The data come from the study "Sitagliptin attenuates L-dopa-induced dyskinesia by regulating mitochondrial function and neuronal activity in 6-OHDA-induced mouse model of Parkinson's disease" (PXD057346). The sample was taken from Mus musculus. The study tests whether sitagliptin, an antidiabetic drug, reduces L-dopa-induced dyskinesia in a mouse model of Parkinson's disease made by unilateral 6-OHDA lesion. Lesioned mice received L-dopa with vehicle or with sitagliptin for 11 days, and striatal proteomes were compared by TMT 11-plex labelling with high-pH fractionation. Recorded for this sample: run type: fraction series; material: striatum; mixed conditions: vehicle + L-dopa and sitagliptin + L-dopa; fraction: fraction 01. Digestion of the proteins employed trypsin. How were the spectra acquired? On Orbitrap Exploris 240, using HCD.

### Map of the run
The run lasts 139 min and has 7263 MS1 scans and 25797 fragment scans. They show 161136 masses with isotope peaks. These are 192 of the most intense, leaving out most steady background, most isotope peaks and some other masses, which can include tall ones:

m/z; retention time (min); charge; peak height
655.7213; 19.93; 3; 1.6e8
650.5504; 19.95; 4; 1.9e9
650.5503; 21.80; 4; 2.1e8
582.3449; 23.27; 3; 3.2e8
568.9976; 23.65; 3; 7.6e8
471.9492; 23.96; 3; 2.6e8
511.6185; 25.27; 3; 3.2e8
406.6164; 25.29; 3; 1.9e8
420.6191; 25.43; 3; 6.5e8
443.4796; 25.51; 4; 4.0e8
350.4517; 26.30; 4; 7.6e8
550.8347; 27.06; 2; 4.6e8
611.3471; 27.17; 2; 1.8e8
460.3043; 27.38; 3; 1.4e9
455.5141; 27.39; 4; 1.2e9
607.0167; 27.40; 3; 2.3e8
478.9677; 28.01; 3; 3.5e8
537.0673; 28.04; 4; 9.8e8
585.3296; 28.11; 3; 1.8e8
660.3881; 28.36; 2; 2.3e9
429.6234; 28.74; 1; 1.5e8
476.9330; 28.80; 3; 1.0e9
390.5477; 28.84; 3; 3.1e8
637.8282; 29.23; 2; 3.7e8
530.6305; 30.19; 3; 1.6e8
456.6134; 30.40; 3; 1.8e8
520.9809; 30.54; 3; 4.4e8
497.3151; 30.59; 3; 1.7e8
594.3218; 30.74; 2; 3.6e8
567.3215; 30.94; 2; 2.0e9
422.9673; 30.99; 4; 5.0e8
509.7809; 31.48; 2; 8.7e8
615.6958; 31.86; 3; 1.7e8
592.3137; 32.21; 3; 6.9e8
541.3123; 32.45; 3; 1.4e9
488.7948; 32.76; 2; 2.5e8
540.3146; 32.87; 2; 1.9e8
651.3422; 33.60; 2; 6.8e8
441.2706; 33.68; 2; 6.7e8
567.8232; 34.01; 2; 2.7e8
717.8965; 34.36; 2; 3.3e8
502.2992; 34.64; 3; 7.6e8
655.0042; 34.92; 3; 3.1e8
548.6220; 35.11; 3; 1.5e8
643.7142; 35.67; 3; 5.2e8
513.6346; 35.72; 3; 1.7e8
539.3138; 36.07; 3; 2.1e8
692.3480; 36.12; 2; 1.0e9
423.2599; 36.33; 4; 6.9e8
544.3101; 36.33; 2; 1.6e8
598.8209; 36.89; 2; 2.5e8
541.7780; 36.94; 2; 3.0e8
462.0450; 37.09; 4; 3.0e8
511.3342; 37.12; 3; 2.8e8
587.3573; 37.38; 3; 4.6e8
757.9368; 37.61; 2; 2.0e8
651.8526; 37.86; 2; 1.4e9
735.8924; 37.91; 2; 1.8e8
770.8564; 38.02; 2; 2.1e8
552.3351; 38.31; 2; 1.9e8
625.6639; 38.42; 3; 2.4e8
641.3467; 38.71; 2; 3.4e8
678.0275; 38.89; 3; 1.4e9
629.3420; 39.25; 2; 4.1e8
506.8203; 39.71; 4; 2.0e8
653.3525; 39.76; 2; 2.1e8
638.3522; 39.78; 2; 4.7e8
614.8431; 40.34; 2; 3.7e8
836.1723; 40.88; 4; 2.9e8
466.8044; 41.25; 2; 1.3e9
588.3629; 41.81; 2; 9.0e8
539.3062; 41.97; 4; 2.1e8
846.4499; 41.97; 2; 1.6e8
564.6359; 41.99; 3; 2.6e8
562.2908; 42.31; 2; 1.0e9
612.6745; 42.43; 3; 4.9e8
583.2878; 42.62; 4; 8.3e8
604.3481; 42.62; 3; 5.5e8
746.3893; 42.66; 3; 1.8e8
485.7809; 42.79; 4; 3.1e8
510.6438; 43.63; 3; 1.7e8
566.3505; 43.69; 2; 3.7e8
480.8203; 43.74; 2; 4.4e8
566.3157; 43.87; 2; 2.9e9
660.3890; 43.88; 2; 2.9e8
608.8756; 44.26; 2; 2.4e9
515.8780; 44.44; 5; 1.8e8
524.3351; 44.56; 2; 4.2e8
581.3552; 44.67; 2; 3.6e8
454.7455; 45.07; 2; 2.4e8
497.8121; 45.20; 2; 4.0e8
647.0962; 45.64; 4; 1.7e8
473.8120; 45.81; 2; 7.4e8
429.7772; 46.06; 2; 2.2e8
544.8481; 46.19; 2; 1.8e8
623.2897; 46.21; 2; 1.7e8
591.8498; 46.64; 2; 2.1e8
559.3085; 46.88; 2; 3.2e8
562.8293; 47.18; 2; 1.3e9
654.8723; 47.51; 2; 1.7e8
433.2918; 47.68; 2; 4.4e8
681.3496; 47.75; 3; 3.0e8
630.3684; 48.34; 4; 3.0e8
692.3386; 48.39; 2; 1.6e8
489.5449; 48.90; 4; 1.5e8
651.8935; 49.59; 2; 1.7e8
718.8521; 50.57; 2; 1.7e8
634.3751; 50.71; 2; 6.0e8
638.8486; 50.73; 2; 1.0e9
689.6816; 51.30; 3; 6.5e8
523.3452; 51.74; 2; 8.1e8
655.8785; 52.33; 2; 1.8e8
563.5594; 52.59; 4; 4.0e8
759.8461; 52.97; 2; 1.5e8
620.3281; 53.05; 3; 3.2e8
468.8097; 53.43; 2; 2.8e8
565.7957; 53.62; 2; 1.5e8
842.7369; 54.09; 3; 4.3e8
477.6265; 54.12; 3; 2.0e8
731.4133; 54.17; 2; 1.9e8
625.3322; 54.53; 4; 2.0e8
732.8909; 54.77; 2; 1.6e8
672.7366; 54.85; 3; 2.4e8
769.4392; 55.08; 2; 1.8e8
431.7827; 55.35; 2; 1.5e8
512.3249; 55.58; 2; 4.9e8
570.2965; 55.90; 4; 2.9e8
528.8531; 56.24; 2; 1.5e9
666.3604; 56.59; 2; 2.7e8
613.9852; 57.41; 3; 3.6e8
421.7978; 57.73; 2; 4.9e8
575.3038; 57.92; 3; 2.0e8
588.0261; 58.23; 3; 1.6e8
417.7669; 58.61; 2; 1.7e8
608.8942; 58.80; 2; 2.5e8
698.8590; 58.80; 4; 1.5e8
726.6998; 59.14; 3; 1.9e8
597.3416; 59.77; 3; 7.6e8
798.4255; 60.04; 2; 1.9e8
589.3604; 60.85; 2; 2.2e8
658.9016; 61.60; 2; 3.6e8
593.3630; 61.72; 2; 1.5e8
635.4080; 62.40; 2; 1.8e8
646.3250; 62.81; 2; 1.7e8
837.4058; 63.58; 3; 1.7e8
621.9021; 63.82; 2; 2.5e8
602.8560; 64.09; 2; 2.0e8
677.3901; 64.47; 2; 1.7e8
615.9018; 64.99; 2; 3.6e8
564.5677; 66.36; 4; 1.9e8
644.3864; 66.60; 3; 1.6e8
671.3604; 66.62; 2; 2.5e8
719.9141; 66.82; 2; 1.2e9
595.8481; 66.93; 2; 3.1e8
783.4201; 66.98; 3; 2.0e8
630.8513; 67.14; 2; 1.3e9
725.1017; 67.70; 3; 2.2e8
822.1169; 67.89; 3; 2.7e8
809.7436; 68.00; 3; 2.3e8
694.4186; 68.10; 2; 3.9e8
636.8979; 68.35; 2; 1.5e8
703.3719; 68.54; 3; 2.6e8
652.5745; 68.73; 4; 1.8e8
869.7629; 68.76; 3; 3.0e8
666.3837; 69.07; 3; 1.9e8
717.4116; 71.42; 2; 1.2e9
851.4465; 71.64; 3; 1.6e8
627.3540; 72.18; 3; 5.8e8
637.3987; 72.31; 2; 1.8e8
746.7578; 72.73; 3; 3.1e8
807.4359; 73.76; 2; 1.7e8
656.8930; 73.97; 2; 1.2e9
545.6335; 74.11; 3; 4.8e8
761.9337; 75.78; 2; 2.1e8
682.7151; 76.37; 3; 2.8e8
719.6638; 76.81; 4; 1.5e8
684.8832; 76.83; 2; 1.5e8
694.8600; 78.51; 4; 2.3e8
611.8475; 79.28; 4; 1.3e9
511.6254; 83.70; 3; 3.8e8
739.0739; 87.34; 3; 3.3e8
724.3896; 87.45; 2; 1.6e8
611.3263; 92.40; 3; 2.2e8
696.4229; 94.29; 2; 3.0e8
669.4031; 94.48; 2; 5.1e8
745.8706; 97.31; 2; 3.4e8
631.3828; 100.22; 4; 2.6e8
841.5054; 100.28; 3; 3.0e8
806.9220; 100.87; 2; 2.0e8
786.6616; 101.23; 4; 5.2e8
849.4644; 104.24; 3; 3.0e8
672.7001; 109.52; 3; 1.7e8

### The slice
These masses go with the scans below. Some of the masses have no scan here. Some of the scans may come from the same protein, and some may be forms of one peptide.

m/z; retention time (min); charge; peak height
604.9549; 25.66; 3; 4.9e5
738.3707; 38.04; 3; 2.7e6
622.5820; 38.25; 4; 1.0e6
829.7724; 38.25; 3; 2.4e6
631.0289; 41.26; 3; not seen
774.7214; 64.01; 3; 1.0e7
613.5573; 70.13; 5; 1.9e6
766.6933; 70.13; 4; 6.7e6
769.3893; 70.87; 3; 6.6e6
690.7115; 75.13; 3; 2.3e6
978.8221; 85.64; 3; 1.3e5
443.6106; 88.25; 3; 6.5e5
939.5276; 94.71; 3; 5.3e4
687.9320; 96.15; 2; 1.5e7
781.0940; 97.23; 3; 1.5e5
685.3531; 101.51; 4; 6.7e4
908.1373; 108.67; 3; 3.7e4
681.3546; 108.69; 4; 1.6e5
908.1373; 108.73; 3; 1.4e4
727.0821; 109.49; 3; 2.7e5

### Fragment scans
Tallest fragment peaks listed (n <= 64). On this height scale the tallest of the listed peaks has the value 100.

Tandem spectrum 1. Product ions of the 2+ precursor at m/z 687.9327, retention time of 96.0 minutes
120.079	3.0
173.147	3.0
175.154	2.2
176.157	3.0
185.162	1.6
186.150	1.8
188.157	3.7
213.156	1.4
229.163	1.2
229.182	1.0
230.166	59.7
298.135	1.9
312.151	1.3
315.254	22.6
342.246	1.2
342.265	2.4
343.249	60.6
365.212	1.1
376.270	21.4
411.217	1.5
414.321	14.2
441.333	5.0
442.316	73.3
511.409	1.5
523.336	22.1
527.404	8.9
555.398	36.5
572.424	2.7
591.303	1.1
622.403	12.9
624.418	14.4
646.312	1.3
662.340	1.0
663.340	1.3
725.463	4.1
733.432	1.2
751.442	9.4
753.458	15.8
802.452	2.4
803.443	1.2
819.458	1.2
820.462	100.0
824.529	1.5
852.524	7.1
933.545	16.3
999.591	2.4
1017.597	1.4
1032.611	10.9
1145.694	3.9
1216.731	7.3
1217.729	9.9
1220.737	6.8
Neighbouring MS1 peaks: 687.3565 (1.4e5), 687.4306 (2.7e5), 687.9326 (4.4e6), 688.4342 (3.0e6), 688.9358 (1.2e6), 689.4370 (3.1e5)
Peak assignments: none
Possible identities: not identified

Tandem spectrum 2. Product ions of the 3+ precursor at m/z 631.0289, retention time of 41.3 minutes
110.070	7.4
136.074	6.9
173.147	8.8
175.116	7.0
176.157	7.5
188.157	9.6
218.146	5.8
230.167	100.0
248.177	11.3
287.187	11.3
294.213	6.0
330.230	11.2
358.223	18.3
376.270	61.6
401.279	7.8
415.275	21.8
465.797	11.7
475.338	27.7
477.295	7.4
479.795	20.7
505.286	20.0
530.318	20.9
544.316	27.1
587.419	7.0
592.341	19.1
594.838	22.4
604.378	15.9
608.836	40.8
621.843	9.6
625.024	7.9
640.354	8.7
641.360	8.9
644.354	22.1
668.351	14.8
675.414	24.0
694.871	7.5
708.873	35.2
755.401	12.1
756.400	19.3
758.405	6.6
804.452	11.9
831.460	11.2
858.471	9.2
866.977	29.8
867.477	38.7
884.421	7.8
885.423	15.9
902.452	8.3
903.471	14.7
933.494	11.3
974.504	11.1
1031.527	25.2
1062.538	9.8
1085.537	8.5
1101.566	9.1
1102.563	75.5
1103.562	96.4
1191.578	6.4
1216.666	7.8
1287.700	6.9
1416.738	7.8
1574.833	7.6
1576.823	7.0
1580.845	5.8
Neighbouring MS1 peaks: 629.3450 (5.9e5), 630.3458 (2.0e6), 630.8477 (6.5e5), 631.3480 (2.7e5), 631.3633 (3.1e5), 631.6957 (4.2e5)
Peak assignments:
376.27: y1
475.34: y2
604.38: y3
675.41: y4
804.45: y5
933.49: y6
1062.54: y7
1191.58: y8
587.42: b1
294.21: b1^2+
415.28: b3^2+
479.80: b4^2+
544.32: b5^2+
1216.67: b6
608.84: b6^2+
1287.70: b7
644.35: b7^2+
1416.74: b8
708.87: b8^2+
758.41: b9^2+
625.02: parent-18^3+
230.17: whole tag
Possible identities:
* [TMT6plex]-K[TMT6plex]LEEEEAEVK[TMT6plex] (prob. 0.99)

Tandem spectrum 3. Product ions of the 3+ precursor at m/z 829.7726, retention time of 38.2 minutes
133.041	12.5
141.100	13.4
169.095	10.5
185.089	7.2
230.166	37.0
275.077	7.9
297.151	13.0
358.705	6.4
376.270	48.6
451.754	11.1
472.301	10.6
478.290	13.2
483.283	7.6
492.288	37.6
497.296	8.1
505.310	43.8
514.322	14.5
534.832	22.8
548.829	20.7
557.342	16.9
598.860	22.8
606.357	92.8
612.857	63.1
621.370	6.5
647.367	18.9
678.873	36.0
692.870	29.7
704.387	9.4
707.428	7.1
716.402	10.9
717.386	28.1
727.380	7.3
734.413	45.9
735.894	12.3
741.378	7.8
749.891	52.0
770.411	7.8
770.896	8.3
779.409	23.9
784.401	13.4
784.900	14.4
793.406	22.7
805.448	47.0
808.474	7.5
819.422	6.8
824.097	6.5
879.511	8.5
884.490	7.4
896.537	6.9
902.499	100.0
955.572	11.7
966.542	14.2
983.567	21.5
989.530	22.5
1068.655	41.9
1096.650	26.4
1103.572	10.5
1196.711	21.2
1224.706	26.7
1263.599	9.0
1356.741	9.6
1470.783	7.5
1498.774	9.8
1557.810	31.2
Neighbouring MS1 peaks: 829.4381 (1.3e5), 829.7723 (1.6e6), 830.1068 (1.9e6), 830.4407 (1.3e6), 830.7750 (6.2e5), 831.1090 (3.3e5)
Peak assignments:
376.27: y1
505.31: y2
606.36: y3
734.41: y4
805.45: y5
902.50: y6
451.75: y6^2+
989.53: y7
1103.57: y8
1263.60: y9
514.32: b2
896.54: b6
983.57: b7
492.29: b7^2+
1096.65: b8
548.83: b8^2+
1224.71: b9
612.86: b9^2+
692.87: b10^2+
1498.77: b11
749.89: b11^2+
793.41: b12^2+
716.40: y4-18
717.39: y4-17
358.71: y4-18^2+
884.49: y6-18
497.30: b2-17
707.43: b4-17
808.47: b5-17
879.51: b6-17
966.54: b7-17
483.28: b7-18^2+
741.38: b11-17^2+
784.40: b12-18^2+
784.90: b12-17^2+
955.57: a7
1068.66: a8
1196.71: a9
1470.78: a11
824.10: parent-17^3+
141.10: int. PA-28
169.10: int. PA
185.09: int. SP
275.08: int. C[Carbamidomethyl]N
297.15: int. PAQ
133.04: imm(C(cam))
230.17: whole tag
Possible identities:
* [TMT6plex]-QRPLTASLQC[Carbamidomethyl]NSPAQTEK[TMT6plex] (prob. 0.99)

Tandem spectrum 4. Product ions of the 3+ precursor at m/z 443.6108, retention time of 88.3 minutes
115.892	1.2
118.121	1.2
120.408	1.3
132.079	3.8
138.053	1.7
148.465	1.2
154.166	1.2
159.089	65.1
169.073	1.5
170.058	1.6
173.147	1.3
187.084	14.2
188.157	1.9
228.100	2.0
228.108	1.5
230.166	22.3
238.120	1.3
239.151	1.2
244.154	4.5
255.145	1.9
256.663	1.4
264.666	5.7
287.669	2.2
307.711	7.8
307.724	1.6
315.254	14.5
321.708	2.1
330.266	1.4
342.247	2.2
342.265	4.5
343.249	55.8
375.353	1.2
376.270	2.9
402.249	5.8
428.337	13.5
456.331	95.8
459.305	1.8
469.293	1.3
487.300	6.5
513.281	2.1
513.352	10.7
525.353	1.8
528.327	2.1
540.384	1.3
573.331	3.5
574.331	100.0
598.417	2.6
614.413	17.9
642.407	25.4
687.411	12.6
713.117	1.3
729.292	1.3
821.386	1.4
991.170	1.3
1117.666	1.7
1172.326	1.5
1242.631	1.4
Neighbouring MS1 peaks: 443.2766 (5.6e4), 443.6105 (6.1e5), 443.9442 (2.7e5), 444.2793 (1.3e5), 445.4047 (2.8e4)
Peak assignments:
376.27: y1
459.31: y2
574.33: y3
287.67: y3^2+
687.41: y4
343.25: b1
456.33: b2
642.41: b3
315.25: a1
428.34: a2
614.41: a3
159.09: imm(W)
230.17: whole tag
Possible identities:
* [TMT6plex]-LLWIDT[Dehydrated]K[TMT6plex] (prob. 0.55)
* [TMT6plex]-LLWID[Dehydrated]TK[TMT6plex] (prob. 0.35)

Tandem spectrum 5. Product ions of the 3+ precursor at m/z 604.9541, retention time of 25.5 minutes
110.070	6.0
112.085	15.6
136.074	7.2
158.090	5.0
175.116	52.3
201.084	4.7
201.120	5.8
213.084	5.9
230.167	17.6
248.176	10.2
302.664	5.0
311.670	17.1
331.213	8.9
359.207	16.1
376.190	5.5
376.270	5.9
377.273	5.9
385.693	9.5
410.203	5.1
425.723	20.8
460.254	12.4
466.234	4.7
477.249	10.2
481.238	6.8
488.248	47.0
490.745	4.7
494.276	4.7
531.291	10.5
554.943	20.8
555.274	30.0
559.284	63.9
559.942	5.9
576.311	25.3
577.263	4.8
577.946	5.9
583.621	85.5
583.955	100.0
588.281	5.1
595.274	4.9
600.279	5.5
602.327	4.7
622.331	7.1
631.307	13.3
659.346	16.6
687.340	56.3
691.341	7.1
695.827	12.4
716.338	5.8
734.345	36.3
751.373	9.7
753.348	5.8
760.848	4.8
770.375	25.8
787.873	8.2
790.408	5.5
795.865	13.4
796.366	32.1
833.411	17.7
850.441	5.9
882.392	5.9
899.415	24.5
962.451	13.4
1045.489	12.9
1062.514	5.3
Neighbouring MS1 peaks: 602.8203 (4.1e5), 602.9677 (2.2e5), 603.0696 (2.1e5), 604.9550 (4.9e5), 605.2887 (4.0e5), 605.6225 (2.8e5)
Peak assignments:
175.12: y1
494.28: y3
622.33: y4
311.67: y4^2+
751.37: y5
376.19: y5^2+
850.44: y6
425.72: y6^2+
359.21: b1
488.25: b2
559.28: b3
687.34: b4
158.09: y1-17
477.25: y3-17
734.35: y5-17
833.41: y6-17
962.45: y7-17
481.24: y7-18^2+
1062.51: y8-64
770.38: b5-64
899.42: b6-64
331.21: a1
460.25: a2
531.29: a3
659.35: a4
583.62: parent-64^3+
201.08: int. EA
577.26: int. EQYR
112.09: imm(R-17)
136.07: imm(Y)
230.17: whole tag
583.96: parent-64^3+ isotope
Possible identities:
* [TMT6plex]-EEAQM[Oxidation]EVEQYRR (prob. 0.99)

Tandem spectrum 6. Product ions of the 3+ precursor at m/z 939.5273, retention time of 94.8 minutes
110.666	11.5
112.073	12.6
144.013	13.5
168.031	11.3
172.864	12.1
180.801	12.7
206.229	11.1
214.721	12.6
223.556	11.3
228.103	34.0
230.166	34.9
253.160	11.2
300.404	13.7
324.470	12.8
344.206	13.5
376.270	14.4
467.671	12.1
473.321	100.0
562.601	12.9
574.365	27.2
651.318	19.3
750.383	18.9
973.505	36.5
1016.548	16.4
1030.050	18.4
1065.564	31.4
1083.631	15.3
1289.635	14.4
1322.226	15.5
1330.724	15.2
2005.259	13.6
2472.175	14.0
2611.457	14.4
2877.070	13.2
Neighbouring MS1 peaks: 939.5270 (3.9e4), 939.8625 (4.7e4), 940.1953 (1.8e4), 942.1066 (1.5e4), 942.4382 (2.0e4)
Peak assignments:
376.27: y1
473.32: y2
574.37: y3
1083.63: y18^2+
344.21: b2
651.32: b5
750.38: b6
973.51: b17^2+
1030.05: b18^2+
1065.56: b19^2+
230.17: whole tag
Possible identities:
* [TMT6plex]-GGGYSVLIREGLTC[Carbamidomethyl]PVGIALTPK[TMT6plex] (prob. 0.90)

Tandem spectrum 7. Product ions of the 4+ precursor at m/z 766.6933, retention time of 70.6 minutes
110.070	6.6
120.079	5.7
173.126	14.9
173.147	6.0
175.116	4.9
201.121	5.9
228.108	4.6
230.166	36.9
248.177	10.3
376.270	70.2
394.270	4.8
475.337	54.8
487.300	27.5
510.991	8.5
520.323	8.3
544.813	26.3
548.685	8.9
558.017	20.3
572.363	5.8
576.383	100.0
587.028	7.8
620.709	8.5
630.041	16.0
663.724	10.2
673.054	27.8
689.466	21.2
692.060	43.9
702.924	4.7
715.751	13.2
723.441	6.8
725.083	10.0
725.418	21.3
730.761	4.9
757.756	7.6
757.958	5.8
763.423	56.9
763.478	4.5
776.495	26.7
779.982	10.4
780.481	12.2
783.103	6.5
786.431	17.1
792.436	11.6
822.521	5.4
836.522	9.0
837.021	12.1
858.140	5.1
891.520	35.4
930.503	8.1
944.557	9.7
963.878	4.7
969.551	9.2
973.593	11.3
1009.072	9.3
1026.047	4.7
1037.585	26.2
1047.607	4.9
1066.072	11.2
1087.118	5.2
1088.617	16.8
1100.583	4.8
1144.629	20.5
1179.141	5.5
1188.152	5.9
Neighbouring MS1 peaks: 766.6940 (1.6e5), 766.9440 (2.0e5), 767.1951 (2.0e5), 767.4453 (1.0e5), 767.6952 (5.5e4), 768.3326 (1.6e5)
Peak assignments:
376.27: y1
475.34: y2
576.38: y3
689.47: y4
776.50: y5
891.52: y6
1047.61: y8
394.27: b3^2+
973.59: b5
487.30: b5^2+
1088.62: b6
544.81: b6^2+
723.44: b7^2+
779.98: b8^2+
520.32: b8^3+
836.52: b9^2+
558.02: b9^3+
587.03: b10^3+
944.56: b11^2+
630.04: b11^3+
1009.07: b12^2+
673.05: b12^3+
1037.59: b13^2+
692.06: b13^3+
1087.12: b14^2+
725.08: b14^3+
1144.63: b15^2+
763.42: b15^3+
1188.15: b16^2+
792.44: b16^3+
1179.14: b16-18^2+
173.13: int. IS-28
201.12: int. IS
230.17: whole tag
725.42: b14^3+ isotope
780.48: b8^2+ isotope
837.02: b9^2+ isotope
Possible identities:
* [TMT6plex]-SIK[TMT6plex]ADDK[TMT6plex]LISEEGVDSLTVK[TMT6plex] (prob. 0.99)

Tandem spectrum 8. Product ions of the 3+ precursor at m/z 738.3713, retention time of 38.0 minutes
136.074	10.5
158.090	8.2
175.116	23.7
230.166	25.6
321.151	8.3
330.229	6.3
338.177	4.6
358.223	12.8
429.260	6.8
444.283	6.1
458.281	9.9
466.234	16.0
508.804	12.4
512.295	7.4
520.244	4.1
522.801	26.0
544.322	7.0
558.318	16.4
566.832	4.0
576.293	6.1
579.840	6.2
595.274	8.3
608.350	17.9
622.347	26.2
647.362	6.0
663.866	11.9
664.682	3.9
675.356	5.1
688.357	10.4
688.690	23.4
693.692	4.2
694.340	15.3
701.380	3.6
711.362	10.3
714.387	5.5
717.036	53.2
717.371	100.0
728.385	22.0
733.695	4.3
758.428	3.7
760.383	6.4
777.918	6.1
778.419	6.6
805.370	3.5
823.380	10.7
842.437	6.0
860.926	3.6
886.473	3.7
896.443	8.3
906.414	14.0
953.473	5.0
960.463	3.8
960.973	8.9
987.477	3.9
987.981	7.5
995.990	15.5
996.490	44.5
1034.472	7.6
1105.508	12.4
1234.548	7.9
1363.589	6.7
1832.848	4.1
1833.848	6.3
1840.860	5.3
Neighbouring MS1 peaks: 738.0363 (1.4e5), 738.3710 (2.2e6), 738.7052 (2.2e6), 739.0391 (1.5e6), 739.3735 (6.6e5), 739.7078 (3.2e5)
Peak assignments:
175.12: y1
338.18: y2
466.23: y3
595.27: y4
694.34: y5
823.38: y6
358.22: b1
429.26: b2
458.28: b4^2+
522.80: b5^2+
558.32: b6^2+
622.35: b7^2+
760.38: b9^2+
158.09: y1-17
321.15: y2-17
805.37: y6-18
906.41: y7-64
1034.47: y8-64
1105.51: y9-64
1234.55: y10-64
1363.59: y11-64
330.23: a1
717.04: parent-64^3+
136.07: imm(Y)
230.17: whole tag
717.37: parent-64^3+ isotope
Possible identities:
* [TMT6plex]-QAK[TMT6plex]EEAQM[Oxidation]EVEQYR (prob. 0.99)

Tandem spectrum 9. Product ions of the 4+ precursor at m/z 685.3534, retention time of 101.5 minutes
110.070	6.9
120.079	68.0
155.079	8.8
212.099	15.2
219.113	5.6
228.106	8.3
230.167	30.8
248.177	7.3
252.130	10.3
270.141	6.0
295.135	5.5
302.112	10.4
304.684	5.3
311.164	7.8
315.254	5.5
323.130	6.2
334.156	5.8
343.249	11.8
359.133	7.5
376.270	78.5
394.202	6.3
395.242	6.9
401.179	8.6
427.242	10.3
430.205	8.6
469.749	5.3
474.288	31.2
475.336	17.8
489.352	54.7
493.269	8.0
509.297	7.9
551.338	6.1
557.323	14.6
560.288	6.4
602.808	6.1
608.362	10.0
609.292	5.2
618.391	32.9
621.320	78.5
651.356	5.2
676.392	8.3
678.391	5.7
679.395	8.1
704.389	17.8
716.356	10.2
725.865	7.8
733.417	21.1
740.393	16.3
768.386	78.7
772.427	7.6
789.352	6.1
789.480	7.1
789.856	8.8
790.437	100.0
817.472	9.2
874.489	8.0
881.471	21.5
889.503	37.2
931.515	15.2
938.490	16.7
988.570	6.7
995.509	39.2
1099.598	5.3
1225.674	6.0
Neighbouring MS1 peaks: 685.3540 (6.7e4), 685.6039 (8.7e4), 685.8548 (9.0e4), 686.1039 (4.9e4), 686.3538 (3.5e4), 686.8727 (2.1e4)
Peak assignments:
376.27: y1
489.35: y2
618.39: y3
733.42: y4
790.44: y5
889.50: y6
988.57: y7
343.25: b1
474.29: b2
621.32: b3
768.39: b4
881.47: b5
938.49: b6
995.51: b7
772.43: y5-18
1225.67: y10-64
557.32: b3-64
704.39: b4-64
817.47: b5-64
874.49: b6-64
931.52: b7-64
1099.60: b9-64
315.25: a1
740.39: a4
155.08: int. GP
212.10: int. GGP
252.13: int. PAT-18
270.14: int. PAT
302.11: int. PGM[Oxidation]
359.13: int. GPGM[Oxidation]
401.18: int. PGM[Oxidation]V
120.08: imm(F)
230.17: whole tag
Possible identities:
* [TMT6plex]-IMM[Oxidation]FIGGPATQGPGM[Oxidation]VVGDELK[TMT6plex] (prob. 0.95)

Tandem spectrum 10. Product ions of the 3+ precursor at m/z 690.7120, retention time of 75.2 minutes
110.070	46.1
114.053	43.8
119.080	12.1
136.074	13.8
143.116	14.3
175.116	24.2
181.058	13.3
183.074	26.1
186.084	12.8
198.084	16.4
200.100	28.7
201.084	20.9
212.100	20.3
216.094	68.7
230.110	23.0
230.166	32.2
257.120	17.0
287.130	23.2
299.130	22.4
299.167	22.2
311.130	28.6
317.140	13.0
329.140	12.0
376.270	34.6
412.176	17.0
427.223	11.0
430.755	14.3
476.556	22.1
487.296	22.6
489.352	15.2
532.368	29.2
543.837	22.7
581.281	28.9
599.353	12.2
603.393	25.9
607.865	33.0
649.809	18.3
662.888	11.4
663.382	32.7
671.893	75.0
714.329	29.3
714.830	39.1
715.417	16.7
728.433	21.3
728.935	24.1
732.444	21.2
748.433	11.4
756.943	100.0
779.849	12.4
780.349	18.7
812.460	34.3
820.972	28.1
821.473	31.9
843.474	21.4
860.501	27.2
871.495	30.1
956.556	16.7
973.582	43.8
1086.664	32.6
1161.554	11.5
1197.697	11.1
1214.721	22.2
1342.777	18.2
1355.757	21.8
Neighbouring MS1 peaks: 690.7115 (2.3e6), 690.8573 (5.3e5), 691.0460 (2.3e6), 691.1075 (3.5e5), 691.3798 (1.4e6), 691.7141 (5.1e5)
Peak assignments:
175.12: y1
532.37: y2
732.44: y4
860.50: y5
430.76: y5^2+
973.58: y6
487.30: y6^2+
1086.66: y7
543.84: y7^2+
1214.72: y8
607.87: y8^2+
1342.78: y9
671.89: y9^2+
728.43: y10^2+
756.94: y11^2+
820.97: y12^2+
871.50: y13^2+
114.05: b1
201.08: b2
329.14: b3
715.42: y4-17
843.47: y5-17
956.56: y6-17
1197.70: y8-17
599.35: y8-17^2+
662.89: y9-18^2+
663.38: y9-17^2+
748.43: y11-17^2+
812.46: y12-17^2+
183.07: b2-18
311.13: b3-18
412.18: b4-18
186.08: int. QG
198.08: int. SQ-18
200.10: int. QA
212.10: int. QT-18
216.09: int. SQ
230.11: int. QT
257.12: int. QQ
287.13: int. TQG
299.13: int. SQT-18
299.17: int. QGI
317.14: int. SQT
427.22: int. QGIQ
230.17: whole tag
728.94: y10^2+ isotope
821.47: y12^2+ isotope
Possible identities:
* [Acetyl]-ASQTQGIQQLLQAEK[TMT6plex]R (prob. 0.99)

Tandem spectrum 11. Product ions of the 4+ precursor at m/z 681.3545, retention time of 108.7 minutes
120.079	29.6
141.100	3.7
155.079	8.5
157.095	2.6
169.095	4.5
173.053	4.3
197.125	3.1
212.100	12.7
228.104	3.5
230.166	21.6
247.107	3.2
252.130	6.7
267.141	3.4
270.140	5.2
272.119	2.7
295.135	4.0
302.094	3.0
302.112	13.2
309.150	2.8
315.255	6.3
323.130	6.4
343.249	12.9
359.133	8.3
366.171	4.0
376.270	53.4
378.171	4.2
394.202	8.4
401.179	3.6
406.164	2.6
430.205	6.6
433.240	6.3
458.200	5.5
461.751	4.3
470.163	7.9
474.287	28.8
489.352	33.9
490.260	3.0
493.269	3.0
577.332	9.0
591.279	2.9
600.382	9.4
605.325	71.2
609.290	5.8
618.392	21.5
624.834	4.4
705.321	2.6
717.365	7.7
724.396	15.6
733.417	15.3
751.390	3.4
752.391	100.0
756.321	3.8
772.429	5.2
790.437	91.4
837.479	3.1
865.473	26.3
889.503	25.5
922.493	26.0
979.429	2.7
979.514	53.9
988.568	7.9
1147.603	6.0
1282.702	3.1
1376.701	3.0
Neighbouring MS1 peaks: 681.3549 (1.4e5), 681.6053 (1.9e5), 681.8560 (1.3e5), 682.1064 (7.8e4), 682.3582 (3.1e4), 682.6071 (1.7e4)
Against scan 9, the neutral mass is about 16.00 Da lighter. Recurring here: scan 9's b2, y1, y2, y3, y4, y5, y6 and y7. Shifted by that mass: that scan's b3 to 605.33, b4 to 752.39, b5 to 865.47, b6 to 922.49, b7 to 979.51.
Peak assignments:
376.27: y1
489.35: y2
618.39: y3
733.42: y4
790.44: y5
889.50: y6
988.57: y7
343.25: b1
474.29: b2
605.33: b3
752.39: b4
865.47: b5
922.49: b6
979.51: b7
1147.60: b9
1376.70: b11
600.38: y3-18
772.43: y5-18
1282.70: y11-64
315.26: a1
577.33: a3
724.40: a4
837.48: a5
141.10: int. PA-28
155.08: int. GP
157.10: int. VG
169.10: int. PA
173.05: int. GD
212.10: int. GGP
247.11: int. M[Oxidation]V
252.13: int. PAT-18
270.14: int. PAT
272.12: int. VGD
302.09: int. GDE
302.11: int. PGM[Oxidation]
359.13: int. GPGM[Oxidation]
401.18: int. PGM[Oxidation]V
120.08: imm(F)
230.17: whole tag
Possible identities:
* [TMT6plex]-IMMFIGGPATQGPGM[Oxidation]VVGDELK[TMT6plex] (prob. 0.99)

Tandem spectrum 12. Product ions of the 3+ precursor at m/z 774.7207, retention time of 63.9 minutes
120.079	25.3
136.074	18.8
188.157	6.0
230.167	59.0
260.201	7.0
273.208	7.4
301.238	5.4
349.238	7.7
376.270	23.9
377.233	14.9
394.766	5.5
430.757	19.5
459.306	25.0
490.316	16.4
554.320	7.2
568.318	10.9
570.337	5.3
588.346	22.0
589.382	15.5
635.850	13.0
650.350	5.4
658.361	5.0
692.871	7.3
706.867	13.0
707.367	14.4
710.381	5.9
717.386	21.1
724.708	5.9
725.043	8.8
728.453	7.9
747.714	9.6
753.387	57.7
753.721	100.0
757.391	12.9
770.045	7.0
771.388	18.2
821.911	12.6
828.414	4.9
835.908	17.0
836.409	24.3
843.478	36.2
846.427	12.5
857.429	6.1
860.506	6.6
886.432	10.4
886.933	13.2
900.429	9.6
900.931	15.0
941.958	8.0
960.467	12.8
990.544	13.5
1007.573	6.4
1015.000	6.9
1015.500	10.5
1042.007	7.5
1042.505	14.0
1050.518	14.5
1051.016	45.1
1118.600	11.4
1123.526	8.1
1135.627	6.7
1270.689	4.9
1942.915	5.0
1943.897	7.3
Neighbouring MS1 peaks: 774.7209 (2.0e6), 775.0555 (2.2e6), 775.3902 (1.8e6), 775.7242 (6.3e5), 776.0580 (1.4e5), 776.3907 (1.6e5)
Peak assignments:
376.27: y1
377.23: b1
490.32: b2
589.38: b3
860.51: b5
430.76: b5^2+
1007.57: b6
1135.63: b7
568.32: b7^2+
706.87: b9^2+
771.39: b10^2+
835.91: b11^2+
900.43: b12^2+
459.31: y2-64
588.35: y3-64
717.39: y4-64
846.43: y5-64
960.47: y6-64
1123.53: y7-64
728.45: b4-17
843.48: b5-17
990.54: b6-17
1118.60: b7-17
349.24: a1
753.39: parent-64^3+
120.08: imm(F)
136.07: imm(Y)
230.17: whole tag
707.37: b9^2+ isotope
753.72: parent-64^3+ isotope
836.41: b11^2+ isotope
900.93: b12^2+ isotope
Possible identities:
* [TMT6plex]-FIVRDFQYNEEEM[Oxidation]K[TMT6plex] (prob. 0.99)

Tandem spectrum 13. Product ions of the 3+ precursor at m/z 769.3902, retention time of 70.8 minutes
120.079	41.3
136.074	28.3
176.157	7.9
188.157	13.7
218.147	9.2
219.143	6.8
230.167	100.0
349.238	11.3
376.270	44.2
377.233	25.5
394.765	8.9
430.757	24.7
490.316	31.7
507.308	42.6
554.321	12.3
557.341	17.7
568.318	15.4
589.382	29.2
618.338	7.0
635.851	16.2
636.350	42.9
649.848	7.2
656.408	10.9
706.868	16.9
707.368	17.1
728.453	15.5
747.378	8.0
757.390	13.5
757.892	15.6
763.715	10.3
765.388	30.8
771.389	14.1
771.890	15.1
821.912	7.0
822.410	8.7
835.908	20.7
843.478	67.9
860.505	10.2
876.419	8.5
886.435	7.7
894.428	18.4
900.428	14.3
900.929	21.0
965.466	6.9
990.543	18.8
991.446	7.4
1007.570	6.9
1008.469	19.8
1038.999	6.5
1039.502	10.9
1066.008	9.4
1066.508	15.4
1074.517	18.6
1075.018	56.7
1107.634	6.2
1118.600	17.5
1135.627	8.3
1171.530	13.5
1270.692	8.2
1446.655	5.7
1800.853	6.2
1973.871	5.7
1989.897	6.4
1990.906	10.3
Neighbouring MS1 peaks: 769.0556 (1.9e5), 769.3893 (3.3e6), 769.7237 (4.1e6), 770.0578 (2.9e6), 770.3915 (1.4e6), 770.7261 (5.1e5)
Against scan 12, this peptide measures about 15.99 Da lighter. The peaks in common include that scan's b6, b7, b7^2+, b9^2+, b10^2+, b11^2+, b12^2+ and y1.
Peak assignments:
376.27: y1
507.31: y2
636.35: y3
765.39: y4
894.43: y5
1008.47: y6
1171.53: y7
1446.66: y9
965.47: y13^2+
377.23: b1
490.32: b2
589.38: b3
860.51: b5
430.76: b5^2+
1007.57: b6
1135.63: b7
568.32: b7^2+
649.85: b8^2+
706.87: b9^2+
771.39: b10^2+
835.91: b11^2+
900.43: b12^2+
618.34: y3-18
747.38: y4-18
876.42: y5-18
991.45: y6-17
728.45: b4-17
843.48: b5-17
990.54: b6-17
1118.60: b7-17
349.24: a1
1107.63: a7
763.72: parent-17^3+
120.08: imm(F)
136.07: imm(Y)
230.17: whole tag
707.37: b9^2+ isotope
771.89: b10^2+ isotope
900.93: b12^2+ isotope
Possible identities:
* [TMT6plex]-FIVRDFQYNEEEMK[TMT6plex] (prob. 0.99)

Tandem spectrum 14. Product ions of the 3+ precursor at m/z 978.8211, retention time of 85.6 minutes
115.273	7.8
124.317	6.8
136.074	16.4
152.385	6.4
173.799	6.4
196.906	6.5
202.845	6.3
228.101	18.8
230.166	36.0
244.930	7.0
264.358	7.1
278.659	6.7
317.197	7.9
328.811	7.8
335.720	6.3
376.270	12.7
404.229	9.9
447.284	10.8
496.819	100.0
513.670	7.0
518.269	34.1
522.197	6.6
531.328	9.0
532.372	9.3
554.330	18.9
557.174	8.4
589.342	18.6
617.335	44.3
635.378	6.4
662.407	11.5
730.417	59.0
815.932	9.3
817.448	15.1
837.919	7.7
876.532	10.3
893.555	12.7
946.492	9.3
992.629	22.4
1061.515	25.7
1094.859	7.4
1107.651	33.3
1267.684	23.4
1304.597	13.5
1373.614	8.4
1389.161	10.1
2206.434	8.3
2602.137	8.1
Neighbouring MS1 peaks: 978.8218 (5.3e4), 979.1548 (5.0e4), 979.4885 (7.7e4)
Peak assignments:
376.27: y1
532.37: y2
893.56: y5
447.28: y5^2+
992.63: y6
496.82: y6^2+
1107.65: y7
554.33: y7^2+
1267.68: y8
815.93: y11^2+
317.20: b1
404.23: b2
518.27: b3
617.34: b4
730.42: b5
817.45: b6
946.49: b7
1061.52: b8
1304.60: b10
662.41: y3-17
876.53: y5-17
1373.61: b11-18
589.34: a4
136.07: imm(Y)
230.17: whole tag
Possible identities:
* [TMT6plex]-SSNVLSEDQDSYLC[Carbamidomethyl]N[Deamidated]VTLFRK[TMT6plex] (prob. 0.99)

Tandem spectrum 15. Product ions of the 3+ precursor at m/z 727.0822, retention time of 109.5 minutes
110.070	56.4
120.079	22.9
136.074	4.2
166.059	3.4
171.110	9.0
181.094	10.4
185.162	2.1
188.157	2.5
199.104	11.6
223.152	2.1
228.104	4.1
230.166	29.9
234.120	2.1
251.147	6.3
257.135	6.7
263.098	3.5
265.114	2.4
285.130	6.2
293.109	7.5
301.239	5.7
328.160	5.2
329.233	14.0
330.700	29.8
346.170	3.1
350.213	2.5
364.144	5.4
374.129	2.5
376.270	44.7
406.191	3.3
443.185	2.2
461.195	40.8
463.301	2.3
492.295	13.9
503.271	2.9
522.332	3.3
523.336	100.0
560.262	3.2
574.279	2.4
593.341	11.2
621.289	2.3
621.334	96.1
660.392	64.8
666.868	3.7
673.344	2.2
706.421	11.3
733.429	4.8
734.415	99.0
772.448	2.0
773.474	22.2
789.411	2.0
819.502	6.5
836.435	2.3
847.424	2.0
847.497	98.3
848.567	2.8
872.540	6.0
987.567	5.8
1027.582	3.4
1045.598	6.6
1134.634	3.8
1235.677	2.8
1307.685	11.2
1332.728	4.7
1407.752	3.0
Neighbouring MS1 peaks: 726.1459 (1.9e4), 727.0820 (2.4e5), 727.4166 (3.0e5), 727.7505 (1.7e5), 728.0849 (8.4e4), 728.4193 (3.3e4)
Peak assignments:
376.27: y1
523.34: y2
660.39: y3
330.70: y3^2+
773.47: y4
872.54: y5
987.57: y6
1134.63: y7
1235.68: y8
1332.73: y9
666.87: y9^2+
329.23: b1
492.30: b2
621.33: b3
734.42: b4
847.50: b5
1045.60: b7
1307.69: b9
1027.58: b7-18
301.24: a1
593.34: a3
706.42: a4
819.50: a5
171.11: int. PT-28
181.09: int. PT-18
199.10: int. PT
223.15: int. LH-28
251.15: int. LH
257.14: int. HF-28
263.10: int. FD
265.11: int. YE-28
285.13: int. HF
293.11: int. YE
328.16: int. PTF-18
346.17: int. PTF
350.21: int. VLH
364.14: int. TFD
406.19: int. YEI
461.20: int. PTFD
560.26: int. PTFDV
673.34: int. PTFDVL
110.07: imm(H)
120.08: imm(F)
136.07: imm(Y)
230.17: whole tag
Possible identities:
* [TMT6plex]-VYEILPTFDVLHFK[TMT6plex] (prob. 0.99)

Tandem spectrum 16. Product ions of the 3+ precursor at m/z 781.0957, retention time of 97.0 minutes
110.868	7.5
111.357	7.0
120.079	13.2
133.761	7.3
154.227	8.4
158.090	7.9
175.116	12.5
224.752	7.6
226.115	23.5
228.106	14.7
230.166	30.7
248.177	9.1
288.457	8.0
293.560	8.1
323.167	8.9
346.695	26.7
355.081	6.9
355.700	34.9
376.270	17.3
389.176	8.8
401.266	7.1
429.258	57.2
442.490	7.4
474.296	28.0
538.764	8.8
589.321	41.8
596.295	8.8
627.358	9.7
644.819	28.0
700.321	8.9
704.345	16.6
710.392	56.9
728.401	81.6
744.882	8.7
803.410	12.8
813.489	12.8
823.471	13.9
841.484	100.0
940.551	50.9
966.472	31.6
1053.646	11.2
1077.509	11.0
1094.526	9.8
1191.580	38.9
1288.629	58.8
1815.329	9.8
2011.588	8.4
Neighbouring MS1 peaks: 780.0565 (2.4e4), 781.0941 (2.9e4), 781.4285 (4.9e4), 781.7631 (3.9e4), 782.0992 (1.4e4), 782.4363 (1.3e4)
Peak assignments:
175.12: y1
474.30: y4
589.32: y5
704.35: y6
803.41: y7
966.47: y8
1094.53: y9
1191.58: y10
596.30: y10^2+
1288.63: y11
644.82: y11^2+
429.26: b2
627.36: b4
728.40: b5
841.48: b6
940.55: b7
158.09: y1-17
1077.51: y9-17
538.76: y9-18^2+
710.39: b5-18
823.47: b6-18
401.27: a2
813.49: a6
226.12: int. QP
323.17: int. PPQ
389.18: int. PQY
700.32: int. PPQYVD
230.17: whole tag
Possible identities:
* [TMT6plex]-AQPTTLVLPPQYVDDVISR (prob. 0.99)

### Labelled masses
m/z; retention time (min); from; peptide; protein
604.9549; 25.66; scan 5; [TMT6plex]-EEAQM[Oxidation]EVEQYRR; Atp6v1g2
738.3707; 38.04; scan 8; [TMT6plex]-QAK[TMT6plex]EEAQM[Oxidation]EVEQYR; Atp6v1g2
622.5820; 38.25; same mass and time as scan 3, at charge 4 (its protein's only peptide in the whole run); [TMT6plex]-QRPLTASLQC[Carbamidomethyl]NSPAQTEK[TMT6plex]; Cggbp1 (rests on one peptide)
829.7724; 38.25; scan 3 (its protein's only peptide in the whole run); [TMT6plex]-QRPLTASLQC[Carbamidomethyl]NSPAQTEK[TMT6plex]; Cggbp1 (rests on one peptide)
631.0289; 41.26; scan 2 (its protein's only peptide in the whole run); [TMT6plex]-K[TMT6plex]LEEEEAEVK[TMT6plex]; Brd8 (rests on one peptide)
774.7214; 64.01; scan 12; [TMT6plex]-FIVRDFQYNEEEM[Oxidation]K[TMT6plex]; Atp6v1c1
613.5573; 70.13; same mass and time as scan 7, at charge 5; [TMT6plex]-SIK[TMT6plex]ADDK[TMT6plex]LISEEGVDSLTVK[TMT6plex]; Letm1
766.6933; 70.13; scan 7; [TMT6plex]-SIK[TMT6plex]ADDK[TMT6plex]LISEEGVDSLTVK[TMT6plex]; Letm1
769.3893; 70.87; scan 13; [TMT6plex]-FIVRDFQYNEEEMK[TMT6plex]; Atp6v1c1
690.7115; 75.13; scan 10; [Acetyl]-ASQTQGIQQLLQAEK[TMT6plex]R; Atp6v1g2
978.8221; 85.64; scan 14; [TMT6plex]-SSNVLSEDQDSYLC[Carbamidomethyl]N[Deamidated]VTLFRK[TMT6plex]; Atp6v1c1
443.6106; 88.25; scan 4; [TMT6plex]-LLWIDT[Dehydrated]K[TMT6plex] (site uncertain); Letm1 (or a close relative)
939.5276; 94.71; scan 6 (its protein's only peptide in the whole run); [TMT6plex]-GGGYSVLIREGLTC[Carbamidomethyl]PVGIALTPK[TMT6plex]; Trim32 (rests on one peptide)
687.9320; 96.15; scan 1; not assigned; -
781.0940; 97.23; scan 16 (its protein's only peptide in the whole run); [TMT6plex]-AQPTTLVLPPQYVDDVISR; Med27 (rests on one peptide)
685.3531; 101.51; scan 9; [TMT6plex]-IMM[Oxidation]FIGGPATQGPGM[Oxidation]VVGDELK[TMT6plex]; Sec23a
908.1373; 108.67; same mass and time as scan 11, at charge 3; [TMT6plex]-IMMFIGGPATQGPGM[Oxidation]VVGDELK[TMT6plex]; Sec23a
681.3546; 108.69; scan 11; [TMT6plex]-IMMFIGGPATQGPGM[Oxidation]VVGDELK[TMT6plex]; Sec23a
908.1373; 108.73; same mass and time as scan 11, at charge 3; [TMT6plex]-IMMFIGGPATQGPGM[Oxidation]VVGDELK[TMT6plex]; Sec23a
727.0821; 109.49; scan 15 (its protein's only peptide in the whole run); [TMT6plex]-VYEILPTFDVLHFK[TMT6plex]; Panx1 (rests on one peptide)

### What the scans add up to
- Scans 4 and 7: 2 peptides of Mitochondrial proton/calcium exchanger protein (Letm1, Q9Z2I0). These scans cover residues 169-175 and 353-372 of its 738 residues. 1 of the peptides could also come from a close relative.
- Scans 5, 8 and 10: 3 peptides of V-type proton ATPase subunit G 2 (Atp6v1g2, Q9WTT4). These scans cover residues 2-17 and 35-49 of its 118 residues.
- Scans 12, 13 and 14: 2 peptides of V-type proton ATPase subunit C 1 (Atp6v1c1, Q9Z1G3). These scans cover residues 212-232 and 246-259 of its 382 residues.